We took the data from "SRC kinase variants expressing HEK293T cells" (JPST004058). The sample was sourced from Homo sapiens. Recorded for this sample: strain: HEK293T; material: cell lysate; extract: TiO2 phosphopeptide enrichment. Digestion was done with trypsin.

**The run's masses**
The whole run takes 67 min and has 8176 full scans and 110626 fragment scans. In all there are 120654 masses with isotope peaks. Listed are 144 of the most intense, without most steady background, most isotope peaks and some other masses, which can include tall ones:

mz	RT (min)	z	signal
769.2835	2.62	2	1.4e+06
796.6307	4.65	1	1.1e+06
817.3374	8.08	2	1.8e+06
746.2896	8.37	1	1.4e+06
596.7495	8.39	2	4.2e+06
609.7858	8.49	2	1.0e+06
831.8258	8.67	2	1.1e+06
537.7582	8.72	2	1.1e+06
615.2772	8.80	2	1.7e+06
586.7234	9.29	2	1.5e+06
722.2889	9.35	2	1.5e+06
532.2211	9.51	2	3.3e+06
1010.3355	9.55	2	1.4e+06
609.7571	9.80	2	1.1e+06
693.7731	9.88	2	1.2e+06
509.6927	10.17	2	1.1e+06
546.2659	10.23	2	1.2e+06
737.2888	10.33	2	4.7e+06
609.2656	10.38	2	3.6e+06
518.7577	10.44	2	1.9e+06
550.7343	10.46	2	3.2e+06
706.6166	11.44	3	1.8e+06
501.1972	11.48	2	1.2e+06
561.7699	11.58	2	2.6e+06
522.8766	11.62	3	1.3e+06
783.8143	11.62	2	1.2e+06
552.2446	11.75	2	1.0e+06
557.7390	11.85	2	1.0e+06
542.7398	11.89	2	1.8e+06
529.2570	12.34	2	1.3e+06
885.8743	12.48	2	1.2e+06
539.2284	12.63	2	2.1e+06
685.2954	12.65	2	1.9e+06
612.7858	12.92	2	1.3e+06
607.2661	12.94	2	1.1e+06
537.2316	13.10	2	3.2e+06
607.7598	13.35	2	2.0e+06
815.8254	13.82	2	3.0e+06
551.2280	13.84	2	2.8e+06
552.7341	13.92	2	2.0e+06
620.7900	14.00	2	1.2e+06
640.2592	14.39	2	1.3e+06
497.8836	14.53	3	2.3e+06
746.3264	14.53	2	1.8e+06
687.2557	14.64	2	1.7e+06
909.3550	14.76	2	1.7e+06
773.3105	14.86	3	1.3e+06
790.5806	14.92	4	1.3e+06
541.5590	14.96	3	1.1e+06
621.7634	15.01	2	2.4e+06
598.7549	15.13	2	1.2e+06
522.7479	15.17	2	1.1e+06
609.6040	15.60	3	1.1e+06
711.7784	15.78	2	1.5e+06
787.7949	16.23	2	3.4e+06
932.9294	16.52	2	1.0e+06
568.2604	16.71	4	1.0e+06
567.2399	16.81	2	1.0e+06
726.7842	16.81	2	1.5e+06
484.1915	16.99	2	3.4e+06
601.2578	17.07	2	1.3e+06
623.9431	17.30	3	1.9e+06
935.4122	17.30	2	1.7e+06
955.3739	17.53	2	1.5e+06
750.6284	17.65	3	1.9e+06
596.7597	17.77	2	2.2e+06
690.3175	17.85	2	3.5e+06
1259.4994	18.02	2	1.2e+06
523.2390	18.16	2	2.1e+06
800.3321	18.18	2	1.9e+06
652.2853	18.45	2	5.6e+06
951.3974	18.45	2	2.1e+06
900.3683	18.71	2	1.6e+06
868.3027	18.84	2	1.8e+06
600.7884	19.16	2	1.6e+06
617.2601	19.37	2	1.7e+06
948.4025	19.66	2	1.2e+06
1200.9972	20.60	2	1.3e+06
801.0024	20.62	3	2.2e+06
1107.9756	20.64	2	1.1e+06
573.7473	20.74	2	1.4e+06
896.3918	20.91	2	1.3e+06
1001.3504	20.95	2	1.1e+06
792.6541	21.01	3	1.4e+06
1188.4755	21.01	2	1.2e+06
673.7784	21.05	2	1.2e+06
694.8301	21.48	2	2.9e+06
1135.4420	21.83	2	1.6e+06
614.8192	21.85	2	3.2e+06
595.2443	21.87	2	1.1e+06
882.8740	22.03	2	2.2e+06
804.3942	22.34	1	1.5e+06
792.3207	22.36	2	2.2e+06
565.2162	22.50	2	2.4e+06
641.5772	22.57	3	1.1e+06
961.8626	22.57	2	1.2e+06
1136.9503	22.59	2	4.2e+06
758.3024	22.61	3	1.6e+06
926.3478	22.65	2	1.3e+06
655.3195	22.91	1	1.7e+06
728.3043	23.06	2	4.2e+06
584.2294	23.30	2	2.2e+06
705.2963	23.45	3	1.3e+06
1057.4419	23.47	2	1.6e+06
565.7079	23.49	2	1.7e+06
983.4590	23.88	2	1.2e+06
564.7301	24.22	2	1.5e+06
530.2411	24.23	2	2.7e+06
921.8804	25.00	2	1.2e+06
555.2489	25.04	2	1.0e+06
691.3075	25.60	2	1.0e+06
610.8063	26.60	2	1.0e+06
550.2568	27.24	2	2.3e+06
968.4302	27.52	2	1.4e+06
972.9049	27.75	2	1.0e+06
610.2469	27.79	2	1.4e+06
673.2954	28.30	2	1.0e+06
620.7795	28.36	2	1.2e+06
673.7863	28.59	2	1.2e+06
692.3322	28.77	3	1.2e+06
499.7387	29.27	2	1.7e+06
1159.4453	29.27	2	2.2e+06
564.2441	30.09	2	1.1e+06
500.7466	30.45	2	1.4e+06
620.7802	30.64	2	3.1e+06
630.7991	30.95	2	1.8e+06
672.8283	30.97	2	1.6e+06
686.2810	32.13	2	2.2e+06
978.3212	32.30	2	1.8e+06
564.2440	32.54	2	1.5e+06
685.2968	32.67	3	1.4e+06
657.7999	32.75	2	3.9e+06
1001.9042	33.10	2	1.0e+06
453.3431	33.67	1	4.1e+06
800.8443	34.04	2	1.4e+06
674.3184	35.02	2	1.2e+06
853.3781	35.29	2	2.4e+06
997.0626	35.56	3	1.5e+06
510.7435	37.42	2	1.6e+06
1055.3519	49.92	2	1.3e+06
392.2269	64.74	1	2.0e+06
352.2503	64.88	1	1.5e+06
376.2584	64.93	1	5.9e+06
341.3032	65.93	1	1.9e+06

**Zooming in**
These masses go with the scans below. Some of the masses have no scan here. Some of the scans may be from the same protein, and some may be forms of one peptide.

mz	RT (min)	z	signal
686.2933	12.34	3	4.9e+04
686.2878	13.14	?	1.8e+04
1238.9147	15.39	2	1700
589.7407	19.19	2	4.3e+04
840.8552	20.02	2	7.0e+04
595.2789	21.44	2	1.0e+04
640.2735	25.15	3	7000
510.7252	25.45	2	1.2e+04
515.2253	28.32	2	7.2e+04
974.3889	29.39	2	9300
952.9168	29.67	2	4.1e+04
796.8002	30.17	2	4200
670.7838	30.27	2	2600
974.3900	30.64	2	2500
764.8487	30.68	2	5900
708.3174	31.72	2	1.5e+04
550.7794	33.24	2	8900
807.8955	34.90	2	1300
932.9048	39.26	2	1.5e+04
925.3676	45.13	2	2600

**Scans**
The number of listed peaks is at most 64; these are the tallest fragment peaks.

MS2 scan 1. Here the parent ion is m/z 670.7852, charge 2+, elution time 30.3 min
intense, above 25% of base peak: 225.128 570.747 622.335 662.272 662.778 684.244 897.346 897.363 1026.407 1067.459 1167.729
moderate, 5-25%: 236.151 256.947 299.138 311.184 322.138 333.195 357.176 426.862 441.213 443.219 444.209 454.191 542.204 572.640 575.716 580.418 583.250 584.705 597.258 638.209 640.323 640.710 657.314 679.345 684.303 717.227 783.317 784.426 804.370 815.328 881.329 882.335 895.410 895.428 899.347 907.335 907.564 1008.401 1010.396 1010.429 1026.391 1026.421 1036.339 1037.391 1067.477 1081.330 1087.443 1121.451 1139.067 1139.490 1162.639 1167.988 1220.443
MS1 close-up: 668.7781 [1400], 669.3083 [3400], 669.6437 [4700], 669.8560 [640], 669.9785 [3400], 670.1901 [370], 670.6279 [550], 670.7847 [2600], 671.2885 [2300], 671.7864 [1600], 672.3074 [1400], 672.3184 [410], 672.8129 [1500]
Ions assigned: 441.21 -> y3 +MYK, 684.24 -> y4 +Y(ph), 783.32 -> y5 +V, 897.36 -> y6 +N, 1026.41 -> y7 +E, 1139.49 -> y8 +L, 444.21 -> b4, 657.31 -> b6 +NV, 1008.40 -> y7-18, 882.34 -> b7-18, 662.27 -> p-17^2, 357.18 -> LEN internal, 662.78 -> p-17^2 iso1
Peptide matches:
1. NSLENVY(ph)MYK: 90%
2. NSLENVYMY(ph)K: 10%
Positional isomers that this scan does not fully resolve.
Source protein: BCLAF1 and THRAP3 family member 3 (BCLAF3, A2AJT9)

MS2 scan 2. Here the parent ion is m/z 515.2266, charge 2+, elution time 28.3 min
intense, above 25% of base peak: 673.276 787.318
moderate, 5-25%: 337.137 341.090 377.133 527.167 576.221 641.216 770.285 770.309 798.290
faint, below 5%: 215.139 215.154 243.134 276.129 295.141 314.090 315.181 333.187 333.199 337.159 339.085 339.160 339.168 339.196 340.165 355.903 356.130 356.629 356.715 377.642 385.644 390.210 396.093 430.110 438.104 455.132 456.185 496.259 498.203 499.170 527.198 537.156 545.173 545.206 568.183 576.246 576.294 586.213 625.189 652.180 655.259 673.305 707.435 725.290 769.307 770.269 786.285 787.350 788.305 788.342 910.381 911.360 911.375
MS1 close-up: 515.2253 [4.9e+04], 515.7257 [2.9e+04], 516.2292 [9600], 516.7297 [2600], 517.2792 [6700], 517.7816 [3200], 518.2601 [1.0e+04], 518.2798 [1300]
Ions assigned: 333.19 -> y2 +WK, 576.22 -> y3 +Y(ph), 673.28 -> y4 +P, 337.14 -> y4^2, 787.32 -> y5 +N, 243.13 -> b2 +EL, 315.18 -> y2-18, 655.26 -> y4-18, 770.29 -> y5-17, 385.64 -> y5-17^2, 339.17 -> b3-18, 215.14 -> a2, 341.09 -> PY(ph) internal, 455.13 -> NPY(ph) internal, 527.17 -> PY(ph)W internal
Peptide matches:
1. ELNPY(ph)WK: 98%
Source protein: CWF19-like protein 2 (CWF19L2, Q2TBE0)

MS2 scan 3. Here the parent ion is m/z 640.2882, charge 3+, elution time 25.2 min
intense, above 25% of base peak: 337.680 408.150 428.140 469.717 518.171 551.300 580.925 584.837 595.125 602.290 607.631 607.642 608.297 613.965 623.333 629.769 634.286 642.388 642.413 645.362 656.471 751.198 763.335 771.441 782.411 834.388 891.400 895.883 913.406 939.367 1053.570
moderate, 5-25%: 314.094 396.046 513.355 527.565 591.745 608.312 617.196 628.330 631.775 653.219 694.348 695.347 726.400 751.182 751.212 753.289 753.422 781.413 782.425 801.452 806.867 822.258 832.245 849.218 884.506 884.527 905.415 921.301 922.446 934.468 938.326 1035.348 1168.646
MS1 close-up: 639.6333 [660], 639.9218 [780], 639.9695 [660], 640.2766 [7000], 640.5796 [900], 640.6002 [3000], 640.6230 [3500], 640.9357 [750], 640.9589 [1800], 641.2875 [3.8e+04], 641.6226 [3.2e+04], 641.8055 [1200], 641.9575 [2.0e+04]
Ions assigned: 513.36 -> y4, 642.39 -> y5 +E, 771.44 -> y6 +E, 884.53 -> y7 +I, 1168.65 -> y10 +VAN, 584.84 -> y10^2, 891.40 -> y15^2, 751.20 -> b6, 921.30 -> b8 +VA, 1035.35 -> b9 +N, 518.17 -> b9^2, 753.42 -> y6-18, 653.22 -> b6-98, 832.25 -> b7-18, 607.63 -> p-98^3, 634.29 -> p-18^3
Peptide matches:
1. HDDS(ph)SEVANIEERPIK: 60%
2. HDDSS(ph)EVANIEERPIK: 30%
Positional isomers that this scan does not fully resolve.
Source protein: Centrosomal P4.1-associated protein (CPAP, Q9HC77)

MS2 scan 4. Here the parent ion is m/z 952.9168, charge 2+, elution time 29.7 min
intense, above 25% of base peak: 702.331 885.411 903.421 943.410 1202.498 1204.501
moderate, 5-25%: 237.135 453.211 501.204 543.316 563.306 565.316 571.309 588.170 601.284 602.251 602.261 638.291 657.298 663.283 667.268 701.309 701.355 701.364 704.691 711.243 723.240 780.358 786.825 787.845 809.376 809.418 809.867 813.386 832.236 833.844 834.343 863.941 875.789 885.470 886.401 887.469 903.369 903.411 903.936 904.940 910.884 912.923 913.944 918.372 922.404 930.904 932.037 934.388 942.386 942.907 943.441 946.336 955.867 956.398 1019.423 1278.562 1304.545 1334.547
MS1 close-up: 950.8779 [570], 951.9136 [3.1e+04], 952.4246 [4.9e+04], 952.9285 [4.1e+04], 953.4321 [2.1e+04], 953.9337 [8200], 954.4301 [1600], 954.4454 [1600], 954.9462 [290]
Ions assigned: 1202.50 -> y11, 602.26 -> b5, 903.94 -> p-98^2
Peptide matches:
1. (ac)-MRSQGTC(cam)DS(ph)TAASGILK: 10%
2. (ac)-MRSQGTC(cam)DSTAAS(ph)GILK: 10%
3. (ac)-MRSQGT(ph)C(cam)DSTAASGILK: 10%
Positional isomers that this scan does not fully resolve.
Source protein: Isoform 2 of Cysteine/serine-rich nuclear protein 3 (CSRNP3, Q8WYN3-2), if the peptide is right

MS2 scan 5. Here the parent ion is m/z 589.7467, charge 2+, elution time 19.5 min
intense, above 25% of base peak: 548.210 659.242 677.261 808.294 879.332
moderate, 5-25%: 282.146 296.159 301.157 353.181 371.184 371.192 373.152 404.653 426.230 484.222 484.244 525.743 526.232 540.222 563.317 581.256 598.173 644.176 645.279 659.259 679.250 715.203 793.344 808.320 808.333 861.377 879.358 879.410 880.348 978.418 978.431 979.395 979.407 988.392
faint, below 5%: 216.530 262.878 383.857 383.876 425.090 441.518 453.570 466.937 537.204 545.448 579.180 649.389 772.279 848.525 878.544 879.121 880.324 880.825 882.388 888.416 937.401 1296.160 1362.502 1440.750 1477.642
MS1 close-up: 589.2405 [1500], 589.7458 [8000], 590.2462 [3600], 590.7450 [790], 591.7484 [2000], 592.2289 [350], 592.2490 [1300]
Ions assigned: 548.21 -> y4, 677.26 -> y5 +E, 808.29 -> y6 +M, 404.65 -> y6^2, 879.33 -> y7 +A, 371.19 -> b4, 659.24 -> y5-18, 282.15 -> b3-18, 353.18 -> b4-18, 484.22 -> b5-18
Peptide matches:
1. EAVAMESY(ph)AK: 99%
Source protein: T-complex protein 1 subunit beta (CCT2, P78371)

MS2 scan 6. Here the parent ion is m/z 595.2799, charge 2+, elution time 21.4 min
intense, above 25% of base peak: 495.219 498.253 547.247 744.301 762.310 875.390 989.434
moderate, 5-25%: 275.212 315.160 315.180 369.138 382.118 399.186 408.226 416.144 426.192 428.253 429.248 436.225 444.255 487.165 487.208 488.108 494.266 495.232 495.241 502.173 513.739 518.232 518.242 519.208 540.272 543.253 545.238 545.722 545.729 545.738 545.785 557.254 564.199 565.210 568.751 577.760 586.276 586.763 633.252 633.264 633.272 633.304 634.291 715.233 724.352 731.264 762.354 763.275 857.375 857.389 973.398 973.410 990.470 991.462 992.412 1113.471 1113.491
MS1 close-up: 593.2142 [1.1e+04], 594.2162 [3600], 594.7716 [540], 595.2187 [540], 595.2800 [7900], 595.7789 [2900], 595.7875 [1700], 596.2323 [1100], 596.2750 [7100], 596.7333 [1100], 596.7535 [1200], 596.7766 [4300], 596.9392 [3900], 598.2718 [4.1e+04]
Ions assigned: 275.21 -> y2 +KK, 518.24 -> y3 +Y(ph), 633.26 -> y4 +D, 762.31 -> y5 +E, 875.39 -> y6 +L, 989.43 -> y7 +N, 495.22 -> y7^2, 315.16 -> b3 +SLN, 428.25 -> b4 +L, 744.30 -> y5-18, 857.38 -> y6-18, 543.25 -> y8-17^2, 540.27 -> b5-17, 586.28 -> p-18^2, 586.76 -> p-17^2, 488.11 -> EDY(ph) internal
Peptide matches:
1. SLNLEDY(ph)KK: 99%
Source protein: RNA polymerase-associated protein RTF1 homolog (RTF1, Q92541)

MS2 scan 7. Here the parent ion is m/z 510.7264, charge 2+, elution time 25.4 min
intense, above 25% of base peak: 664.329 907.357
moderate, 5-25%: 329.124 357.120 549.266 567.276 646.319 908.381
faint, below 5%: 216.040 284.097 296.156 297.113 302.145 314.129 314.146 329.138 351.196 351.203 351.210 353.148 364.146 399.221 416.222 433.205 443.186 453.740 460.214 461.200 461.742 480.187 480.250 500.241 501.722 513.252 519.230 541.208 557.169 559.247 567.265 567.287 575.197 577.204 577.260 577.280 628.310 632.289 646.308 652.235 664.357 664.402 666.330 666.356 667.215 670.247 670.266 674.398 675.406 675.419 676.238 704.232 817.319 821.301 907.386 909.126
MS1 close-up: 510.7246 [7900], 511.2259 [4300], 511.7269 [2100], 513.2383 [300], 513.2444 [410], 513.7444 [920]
Ions assigned: 351.20 -> y3 +FGK, 480.25 -> y4 +E, 567.28 -> y5 +S, 664.33 -> y6 +P, 907.36 -> y7 +Y(ph), 357.12 -> b2 +IY(ph), 541.21 -> b4 +PS, 670.25 -> b5 +E, 817.32 -> b6 +F, 549.27 -> y5-18, 646.32 -> y6-18, 652.24 -> b5-18, 329.12 -> a2, 461.74 -> p-98^2, 501.72 -> p-18^2, 461.20 -> PSEF internal, 216.04 -> imm(Y(ph))
Peptide matches:
1. IY(ph)PSEFGK: 99%
Source protein: ESF1 homolog (ESF1, Q9H501)

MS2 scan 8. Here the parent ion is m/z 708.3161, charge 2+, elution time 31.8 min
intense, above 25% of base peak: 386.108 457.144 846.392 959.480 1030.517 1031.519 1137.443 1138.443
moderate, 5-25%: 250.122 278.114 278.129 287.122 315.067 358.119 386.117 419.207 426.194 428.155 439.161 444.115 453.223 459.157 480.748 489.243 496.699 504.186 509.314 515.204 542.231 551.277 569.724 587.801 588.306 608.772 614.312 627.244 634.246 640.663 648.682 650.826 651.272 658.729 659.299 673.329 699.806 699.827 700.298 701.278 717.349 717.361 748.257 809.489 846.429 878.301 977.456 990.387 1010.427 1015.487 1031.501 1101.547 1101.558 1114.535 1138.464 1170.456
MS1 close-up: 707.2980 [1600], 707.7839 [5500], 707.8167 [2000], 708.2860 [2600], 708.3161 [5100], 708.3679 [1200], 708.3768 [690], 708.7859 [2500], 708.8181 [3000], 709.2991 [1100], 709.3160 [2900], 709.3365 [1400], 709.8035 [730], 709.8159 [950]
Ions assigned: 489.24 -> y5, 588.31 -> y6 +V, 717.35 -> y7 +E, 846.39 -> y8 +E, 959.48 -> y9 +L, 1030.52 -> y10 +A, 1101.56 -> y11 +A, 551.28 -> y11^2, 315.07 -> b2 +Y(ph)A, 386.11 -> b3 +A, 457.14 -> b4 +A, 1170.46 -> b11, 358.12 -> a3, 699.81 -> p-17^2, 1031.52 -> y10 iso1
Peptide matches:
1. Y(ph)AAALEEVADGAR: 98%
Source protein: Protein DGCR6L (DGCR6L, Q9BY27)

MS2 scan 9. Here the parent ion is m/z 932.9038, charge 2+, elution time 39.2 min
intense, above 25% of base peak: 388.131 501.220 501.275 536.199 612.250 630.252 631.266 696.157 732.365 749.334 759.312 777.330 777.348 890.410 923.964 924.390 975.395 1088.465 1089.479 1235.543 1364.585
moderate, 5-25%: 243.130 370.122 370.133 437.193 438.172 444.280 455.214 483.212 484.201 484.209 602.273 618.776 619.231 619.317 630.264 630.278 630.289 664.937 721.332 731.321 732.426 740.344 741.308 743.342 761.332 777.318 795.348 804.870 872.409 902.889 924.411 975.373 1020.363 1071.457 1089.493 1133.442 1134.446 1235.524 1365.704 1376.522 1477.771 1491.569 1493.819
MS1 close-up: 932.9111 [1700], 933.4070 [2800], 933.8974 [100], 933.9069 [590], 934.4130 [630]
Ions assigned: 732.37 -> y6, 975.40 -> y7 +Y(ph), 1088.47 -> y8 +L, 1235.54 -> y9 +F, 1364.59 -> y10 +E, 388.13 -> b3 +EEE, 501.22 -> b4 +I, 630.26 -> b5 +E, 777.33 -> b6 +F, 890.41 -> b7 +L, 1133.44 -> b8 +Y(ph), 1376.52 -> b10 +NE, 1071.46 -> y8-17, 795.35 -> y12-17^2, 370.12 -> b3-18, 483.21 -> b4-18, 612.25 -> b5-18, 759.31 -> b6-18, 872.41 -> b7-18, 749.33 -> a6, 924.39 -> p-17^2, 1134.45 -> b8 iso1
Peptide matches:
1. EEEIEFLY(ph)NENTVR: 99%
Source protein: Isoleucine--tRNA ligase, cytoplasmic (IARS1, P41252)

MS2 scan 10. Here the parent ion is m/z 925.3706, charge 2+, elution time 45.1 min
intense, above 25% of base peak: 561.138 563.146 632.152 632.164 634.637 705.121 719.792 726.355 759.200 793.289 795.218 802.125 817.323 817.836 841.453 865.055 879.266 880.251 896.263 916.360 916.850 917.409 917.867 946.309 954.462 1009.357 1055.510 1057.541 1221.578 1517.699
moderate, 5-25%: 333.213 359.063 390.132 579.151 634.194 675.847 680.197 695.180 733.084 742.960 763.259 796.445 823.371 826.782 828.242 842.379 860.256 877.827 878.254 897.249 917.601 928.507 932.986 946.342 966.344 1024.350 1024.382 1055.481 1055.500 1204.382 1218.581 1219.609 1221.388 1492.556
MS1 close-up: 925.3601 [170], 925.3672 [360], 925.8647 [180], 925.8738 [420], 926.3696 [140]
Ions assigned: 333.21 -> y3 +VSK, 726.36 -> y6 +DMF, 954.46 -> y8 +LD, 1055.51 -> y9 +T, 1218.58 -> y10 +Y, 817.32 -> y13^2 +GDY(ph), 632.16 -> b5, 795.22 -> b6 +Y, 896.26 -> b7 +T, 1009.36 -> b8 +L, 823.37 -> y7-18, 878.25 -> b7-18, 1221.39 -> b10-18, 916.36 -> p-18^2, 916.85 -> p-17^2, 579.15 -> GDY(ph)Y internal
Peptide matches:
1. TDGDY(ph)YTLDDMFVSK: 98%
Source protein: CWF19-like protein 2 (CWF19L2, Q2TBE0)

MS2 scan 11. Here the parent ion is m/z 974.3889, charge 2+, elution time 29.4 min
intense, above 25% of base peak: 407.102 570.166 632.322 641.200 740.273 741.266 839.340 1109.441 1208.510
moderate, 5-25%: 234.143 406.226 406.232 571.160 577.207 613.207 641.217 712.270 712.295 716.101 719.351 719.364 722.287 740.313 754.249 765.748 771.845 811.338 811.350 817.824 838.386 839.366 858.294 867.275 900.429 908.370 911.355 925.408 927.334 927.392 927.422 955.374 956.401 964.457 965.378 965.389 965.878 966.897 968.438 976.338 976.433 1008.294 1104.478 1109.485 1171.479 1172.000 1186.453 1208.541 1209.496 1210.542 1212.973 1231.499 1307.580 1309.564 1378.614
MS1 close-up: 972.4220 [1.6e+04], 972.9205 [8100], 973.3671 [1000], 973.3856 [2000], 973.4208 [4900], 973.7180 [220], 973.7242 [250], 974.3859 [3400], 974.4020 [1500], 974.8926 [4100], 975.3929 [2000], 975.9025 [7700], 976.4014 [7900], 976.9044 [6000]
Ions assigned: 234.14 -> y2 +SK, 406.23 -> y4 +TA, 632.32 -> y6 +PE, 719.35 -> y7 +S, 1109.44 -> y10 +DC(cam)D, 1208.51 -> y11 +V, 1307.58 -> y12 +V, 1378.61 -> y13 +A, 407.10 -> b2 +Y(ph)Y, 570.17 -> b3 +Y, 641.20 -> b4 +A, 740.27 -> b5 +V, 839.34 -> b6 +V, 613.21 -> a4, 712.27 -> a5, 811.34 -> a6, 925.41 -> p-98^2, 965.39 -> p-18^2, 965.88 -> p-17^2
Peptide matches:
1. Y(ph)YYAVVDC(cam)DSPETASK: 50%
2. YY(ph)YAVVDC(cam)DSPETASK: 45%
Positional isomers that this scan does not fully resolve.
Source protein: ESF1 homolog (ESF1, Q9H501)

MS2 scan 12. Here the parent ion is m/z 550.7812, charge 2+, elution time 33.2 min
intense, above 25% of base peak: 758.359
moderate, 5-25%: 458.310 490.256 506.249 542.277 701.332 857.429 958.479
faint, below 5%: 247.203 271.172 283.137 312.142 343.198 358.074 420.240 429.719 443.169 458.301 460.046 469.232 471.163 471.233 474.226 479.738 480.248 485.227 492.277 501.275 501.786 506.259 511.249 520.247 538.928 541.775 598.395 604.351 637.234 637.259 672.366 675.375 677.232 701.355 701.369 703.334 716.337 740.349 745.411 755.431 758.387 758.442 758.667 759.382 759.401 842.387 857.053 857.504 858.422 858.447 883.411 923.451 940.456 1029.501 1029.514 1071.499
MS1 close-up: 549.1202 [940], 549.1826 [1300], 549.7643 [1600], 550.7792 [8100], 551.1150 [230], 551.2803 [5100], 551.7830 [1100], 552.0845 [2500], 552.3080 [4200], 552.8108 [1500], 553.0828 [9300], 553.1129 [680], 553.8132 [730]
Ions assigned: 458.31 -> y4, 701.33 -> y5 +Y(ph), 758.36 -> y6 +G, 857.43 -> y7 +V, 958.48 -> y8 +T, 479.74 -> y8^2, 1029.51 -> y9 +A, 343.20 -> b4, 271.17 -> y2-17, 940.46 -> y8-18, 471.23 -> y8-17^2, 506.26 -> y9-18^2, 501.79 -> p-98^2, 541.78 -> p-18^2, 471.16 -> GY(ph)GI internal
Peptide matches:
1. AATVGY(ph)GILR: 99%
Source protein: Isoaspartyl peptidase/L-asparaginase (ASRGL1, Q7L266)

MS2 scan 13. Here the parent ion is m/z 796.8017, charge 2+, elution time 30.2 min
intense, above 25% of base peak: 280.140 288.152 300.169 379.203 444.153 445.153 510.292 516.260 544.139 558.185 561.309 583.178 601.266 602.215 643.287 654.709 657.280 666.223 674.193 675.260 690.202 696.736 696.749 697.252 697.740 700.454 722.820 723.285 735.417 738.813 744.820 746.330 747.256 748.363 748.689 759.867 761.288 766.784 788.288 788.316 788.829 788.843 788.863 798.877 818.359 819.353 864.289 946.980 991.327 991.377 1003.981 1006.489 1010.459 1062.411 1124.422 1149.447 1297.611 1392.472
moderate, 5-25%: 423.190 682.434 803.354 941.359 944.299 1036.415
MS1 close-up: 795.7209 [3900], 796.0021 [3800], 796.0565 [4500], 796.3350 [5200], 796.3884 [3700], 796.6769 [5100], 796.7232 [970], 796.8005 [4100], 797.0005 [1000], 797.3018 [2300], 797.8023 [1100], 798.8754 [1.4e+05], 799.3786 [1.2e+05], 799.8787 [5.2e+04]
Ions assigned: 818.36 -> y7, 1149.45 -> y11, 1392.47 -> y12 +Y(ph), 696.75 -> y12^2, 444.15 -> b3 +TVY(ph), 558.19 -> b5 +GG, 991.33 -> b9, 788.29 -> p-17^2, 697.25 -> y12^2 iso1
Peptide matches:
1. TVY(ph)GGGC(cam)SEMLMAH: 70%
Source protein: T-complex protein 1 subunit beta (CCT2, P78371), if the peptide is right

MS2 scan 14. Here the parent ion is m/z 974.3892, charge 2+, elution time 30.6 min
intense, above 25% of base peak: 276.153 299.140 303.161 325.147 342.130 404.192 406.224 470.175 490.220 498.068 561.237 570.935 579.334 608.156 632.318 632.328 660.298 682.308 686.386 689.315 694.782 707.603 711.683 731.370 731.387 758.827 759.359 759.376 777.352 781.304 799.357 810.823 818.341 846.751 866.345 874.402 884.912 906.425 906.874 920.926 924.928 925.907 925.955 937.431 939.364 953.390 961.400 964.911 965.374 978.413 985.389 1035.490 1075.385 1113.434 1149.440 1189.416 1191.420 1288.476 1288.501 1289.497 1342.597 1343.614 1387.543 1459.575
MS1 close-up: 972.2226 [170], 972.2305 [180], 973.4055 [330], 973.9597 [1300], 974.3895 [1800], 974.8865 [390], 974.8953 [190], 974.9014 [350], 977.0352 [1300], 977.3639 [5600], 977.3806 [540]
Ions assigned: 406.22 -> y4, 632.33 -> y6 +PE, 1189.42 -> y10, 1288.48 -> y11 +V, 1387.54 -> y12 +V, 561.24 -> b4, 660.30 -> b5 +V, 759.38 -> b6 +V, 874.40 -> b7 +D, 1149.44 -> b9 +C(cam)D, 781.30 -> y7-18, 299.14 -> a2, 965.37 -> p-18^2
Peptide matches:
1. YYYAVVDC(cam)DS(ph)PETASK: 90%
Source protein: ESF1 homolog (ESF1, Q9H501)

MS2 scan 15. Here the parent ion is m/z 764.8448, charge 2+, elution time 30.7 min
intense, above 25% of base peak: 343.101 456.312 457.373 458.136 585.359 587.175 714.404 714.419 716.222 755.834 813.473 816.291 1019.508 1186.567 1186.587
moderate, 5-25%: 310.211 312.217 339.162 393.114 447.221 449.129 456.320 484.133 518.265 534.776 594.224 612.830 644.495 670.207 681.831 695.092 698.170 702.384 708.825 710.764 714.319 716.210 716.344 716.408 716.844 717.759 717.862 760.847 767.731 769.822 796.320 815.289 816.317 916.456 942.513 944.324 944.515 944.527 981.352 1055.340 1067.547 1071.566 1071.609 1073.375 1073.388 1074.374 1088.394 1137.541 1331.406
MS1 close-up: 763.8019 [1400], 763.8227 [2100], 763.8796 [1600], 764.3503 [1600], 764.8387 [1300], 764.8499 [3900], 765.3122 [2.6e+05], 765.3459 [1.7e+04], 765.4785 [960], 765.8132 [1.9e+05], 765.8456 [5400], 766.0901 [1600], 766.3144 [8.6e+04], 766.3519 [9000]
Ions assigned: 456.32 -> y4, 585.36 -> y5 +E, 714.40 -> y6 +E, 813.47 -> y7 +V, 942.51 -> y8 +E, 1071.57 -> y9 +E, 1186.59 -> y10 +D, 343.10 -> b2 +VY(ph), 458.14 -> b3 +D, 587.18 -> b4 +E, 716.22 -> b5 +E, 815.29 -> b6 +V, 944.32 -> b7 +E, 1073.38 -> b8 +E, 755.83 -> p-18^2, 310.21 -> PVL internal, 1074.37 -> b8 iso1
Peptide matches:
1. VY(ph)DEEVEEPVLK: 99%
Source protein: WASH complex subunit 2A (WASHC2A, Q641Q2) (or a close relative)

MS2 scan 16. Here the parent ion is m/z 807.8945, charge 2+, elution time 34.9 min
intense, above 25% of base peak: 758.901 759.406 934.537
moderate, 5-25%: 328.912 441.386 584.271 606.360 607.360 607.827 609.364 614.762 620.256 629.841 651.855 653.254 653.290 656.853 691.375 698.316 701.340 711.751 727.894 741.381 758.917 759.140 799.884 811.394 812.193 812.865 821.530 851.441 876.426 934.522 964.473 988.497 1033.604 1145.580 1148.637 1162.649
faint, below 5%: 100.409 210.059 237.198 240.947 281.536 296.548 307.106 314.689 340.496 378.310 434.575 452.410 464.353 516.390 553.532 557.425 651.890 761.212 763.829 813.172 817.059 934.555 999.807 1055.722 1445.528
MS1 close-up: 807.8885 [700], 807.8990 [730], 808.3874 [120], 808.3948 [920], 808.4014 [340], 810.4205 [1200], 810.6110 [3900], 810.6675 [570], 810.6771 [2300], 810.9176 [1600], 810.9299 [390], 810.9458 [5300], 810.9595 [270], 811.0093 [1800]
Ions assigned: 606.36 -> y5, 934.54 -> y8 +NLT, 1033.60 -> y9 +V, 1162.65 -> y10 +E, 651.86 -> y12-98^2, 741.38 -> y13-18^2, 758.90 -> p-98^2
Peptide matches:
1. DVAS(ph)EVNLTAYKPK: 90%
Source protein: ESF1 homolog (ESF1, Q9H501)

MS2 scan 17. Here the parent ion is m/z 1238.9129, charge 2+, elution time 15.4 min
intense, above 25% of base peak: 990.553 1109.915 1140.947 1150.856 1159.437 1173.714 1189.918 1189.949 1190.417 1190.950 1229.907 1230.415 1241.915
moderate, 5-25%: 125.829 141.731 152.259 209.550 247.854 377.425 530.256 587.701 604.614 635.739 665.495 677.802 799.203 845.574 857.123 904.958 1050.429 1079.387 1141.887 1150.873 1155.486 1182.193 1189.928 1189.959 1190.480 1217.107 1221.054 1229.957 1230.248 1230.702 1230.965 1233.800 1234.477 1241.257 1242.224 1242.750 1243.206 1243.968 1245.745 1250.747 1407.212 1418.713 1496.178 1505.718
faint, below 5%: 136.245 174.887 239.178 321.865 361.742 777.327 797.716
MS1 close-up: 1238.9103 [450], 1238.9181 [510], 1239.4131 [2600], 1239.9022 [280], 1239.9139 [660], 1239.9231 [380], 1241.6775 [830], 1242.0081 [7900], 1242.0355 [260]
Ions assigned: 1079.39 -> y8, 799.20 -> b6, 635.74 -> y10-17^2, 1189.93 -> p-98^2, 1229.91 -> p-18^2, 1230.42 -> p-17^2
Peptide matches:
1. EEEES(ph)DEDFAHHS(ph)DNEQNR: 60%
Source protein: WASH complex subunit 2A (WASHC2A, Q641Q2), if the peptide is right

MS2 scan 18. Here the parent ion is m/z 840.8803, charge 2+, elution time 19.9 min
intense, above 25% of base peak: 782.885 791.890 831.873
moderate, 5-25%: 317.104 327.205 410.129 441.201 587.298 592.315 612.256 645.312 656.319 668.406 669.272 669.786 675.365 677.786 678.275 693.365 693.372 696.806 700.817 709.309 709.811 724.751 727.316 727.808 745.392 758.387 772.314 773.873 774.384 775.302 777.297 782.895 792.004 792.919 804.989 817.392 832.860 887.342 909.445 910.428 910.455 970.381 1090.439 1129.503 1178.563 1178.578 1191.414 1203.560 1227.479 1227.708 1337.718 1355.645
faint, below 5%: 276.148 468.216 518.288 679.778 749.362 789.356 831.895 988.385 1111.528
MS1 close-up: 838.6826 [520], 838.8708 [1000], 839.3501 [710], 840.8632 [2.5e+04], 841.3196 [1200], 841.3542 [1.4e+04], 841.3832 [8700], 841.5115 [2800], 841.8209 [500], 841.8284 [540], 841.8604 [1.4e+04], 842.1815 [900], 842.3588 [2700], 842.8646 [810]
Ions assigned: 518.29 -> y4, 772.31 -> y6 +SS(ph), 887.34 -> y7 +D, 988.39 -> y8 +T, 677.79 -> y11^2 +QHT, 727.32 -> y12^2 +V, 327.21 -> b3 +NIV, 592.32 -> b5 +QH, 693.37 -> b6 +T, 909.45 -> b8 +TD, 587.30 -> y5-98, 789.36 -> y7-98, 970.38 -> y8-18, 669.27 -> y11-17^2, 1355.65 -> y12-98, 675.37 -> b6-18, 1178.58 -> b11-98, 791.89 -> p-98^2, 831.87 -> p-18^2, 910.46 -> b8 iso1
Peptide matches:
1. NIVQHTTDSS(ph)LEEK: 70%
2. NIVQHTTDS(ph)SLEEK: 30%
Positional isomers that this scan does not fully resolve.
Source protein: ESF1 homolog (ESF1, Q9H501)

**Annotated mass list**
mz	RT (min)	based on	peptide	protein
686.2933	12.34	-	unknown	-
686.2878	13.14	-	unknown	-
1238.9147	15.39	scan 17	EEEES(ph)DEDFAHHS(ph)DNEQNR (uncertain)	WASHC2A, if the peptide is right
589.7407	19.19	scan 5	EAVAMESY(ph)AK	CCT2
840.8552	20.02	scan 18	NIVQHTTDSS(ph)LEEK (site uncertain)	ESF1
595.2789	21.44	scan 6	SLNLEDY(ph)KK	RTF1
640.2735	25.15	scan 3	HDDS(ph)SEVANIEERPIK (site uncertain)	CPAP
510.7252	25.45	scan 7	IY(ph)PSEFGK	ESF1
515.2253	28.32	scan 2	ELNPY(ph)WK	CWF19L2
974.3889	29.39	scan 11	Y(ph)YYAVVDC(cam)DSPETASK (site uncertain)	ESF1
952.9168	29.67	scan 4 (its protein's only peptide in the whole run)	(ac)-MRSQGTC(cam)DS(ph)TAASGILK (only a guess)	CSRNP3, if the peptide is right (rests on one peptide)
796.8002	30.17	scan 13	TVY(ph)GGGC(cam)SEMLMAH (uncertain)	CCT2, if the peptide is right
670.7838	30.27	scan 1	NSLENVY(ph)MYK (site uncertain)	BCLAF3
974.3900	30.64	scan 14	YYYAVVDC(cam)DS(ph)PETASK	ESF1
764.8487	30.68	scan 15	VY(ph)DEEVEEPVLK	WASHC2A (or a close relative)
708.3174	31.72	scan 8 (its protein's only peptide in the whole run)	Y(ph)AAALEEVADGAR	DGCR6L (rests on one peptide)
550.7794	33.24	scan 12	AATVGY(ph)GILR	ASRGL1
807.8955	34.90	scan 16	DVAS(ph)EVNLTAYKPK	ESF1
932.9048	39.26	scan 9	EEEIEFLY(ph)NENTVR	IARS1
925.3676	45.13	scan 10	TDGDY(ph)YTLDDMFVSK	CWF19L2

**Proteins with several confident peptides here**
- Scans 2 and 10: 2 peptides of CWF19-like protein 2 (CWF19L2, Q2TBE0). These scans cover residues 197-203 and 629-643 of its 894 residues.
- Scans 7, 11, 14, 16 and 18: 4 peptides of ESF1 homolog (ESF1, Q9H501). These scans cover residues 171-184, 384-391, 433-448 and 482-495 of its 851 residues.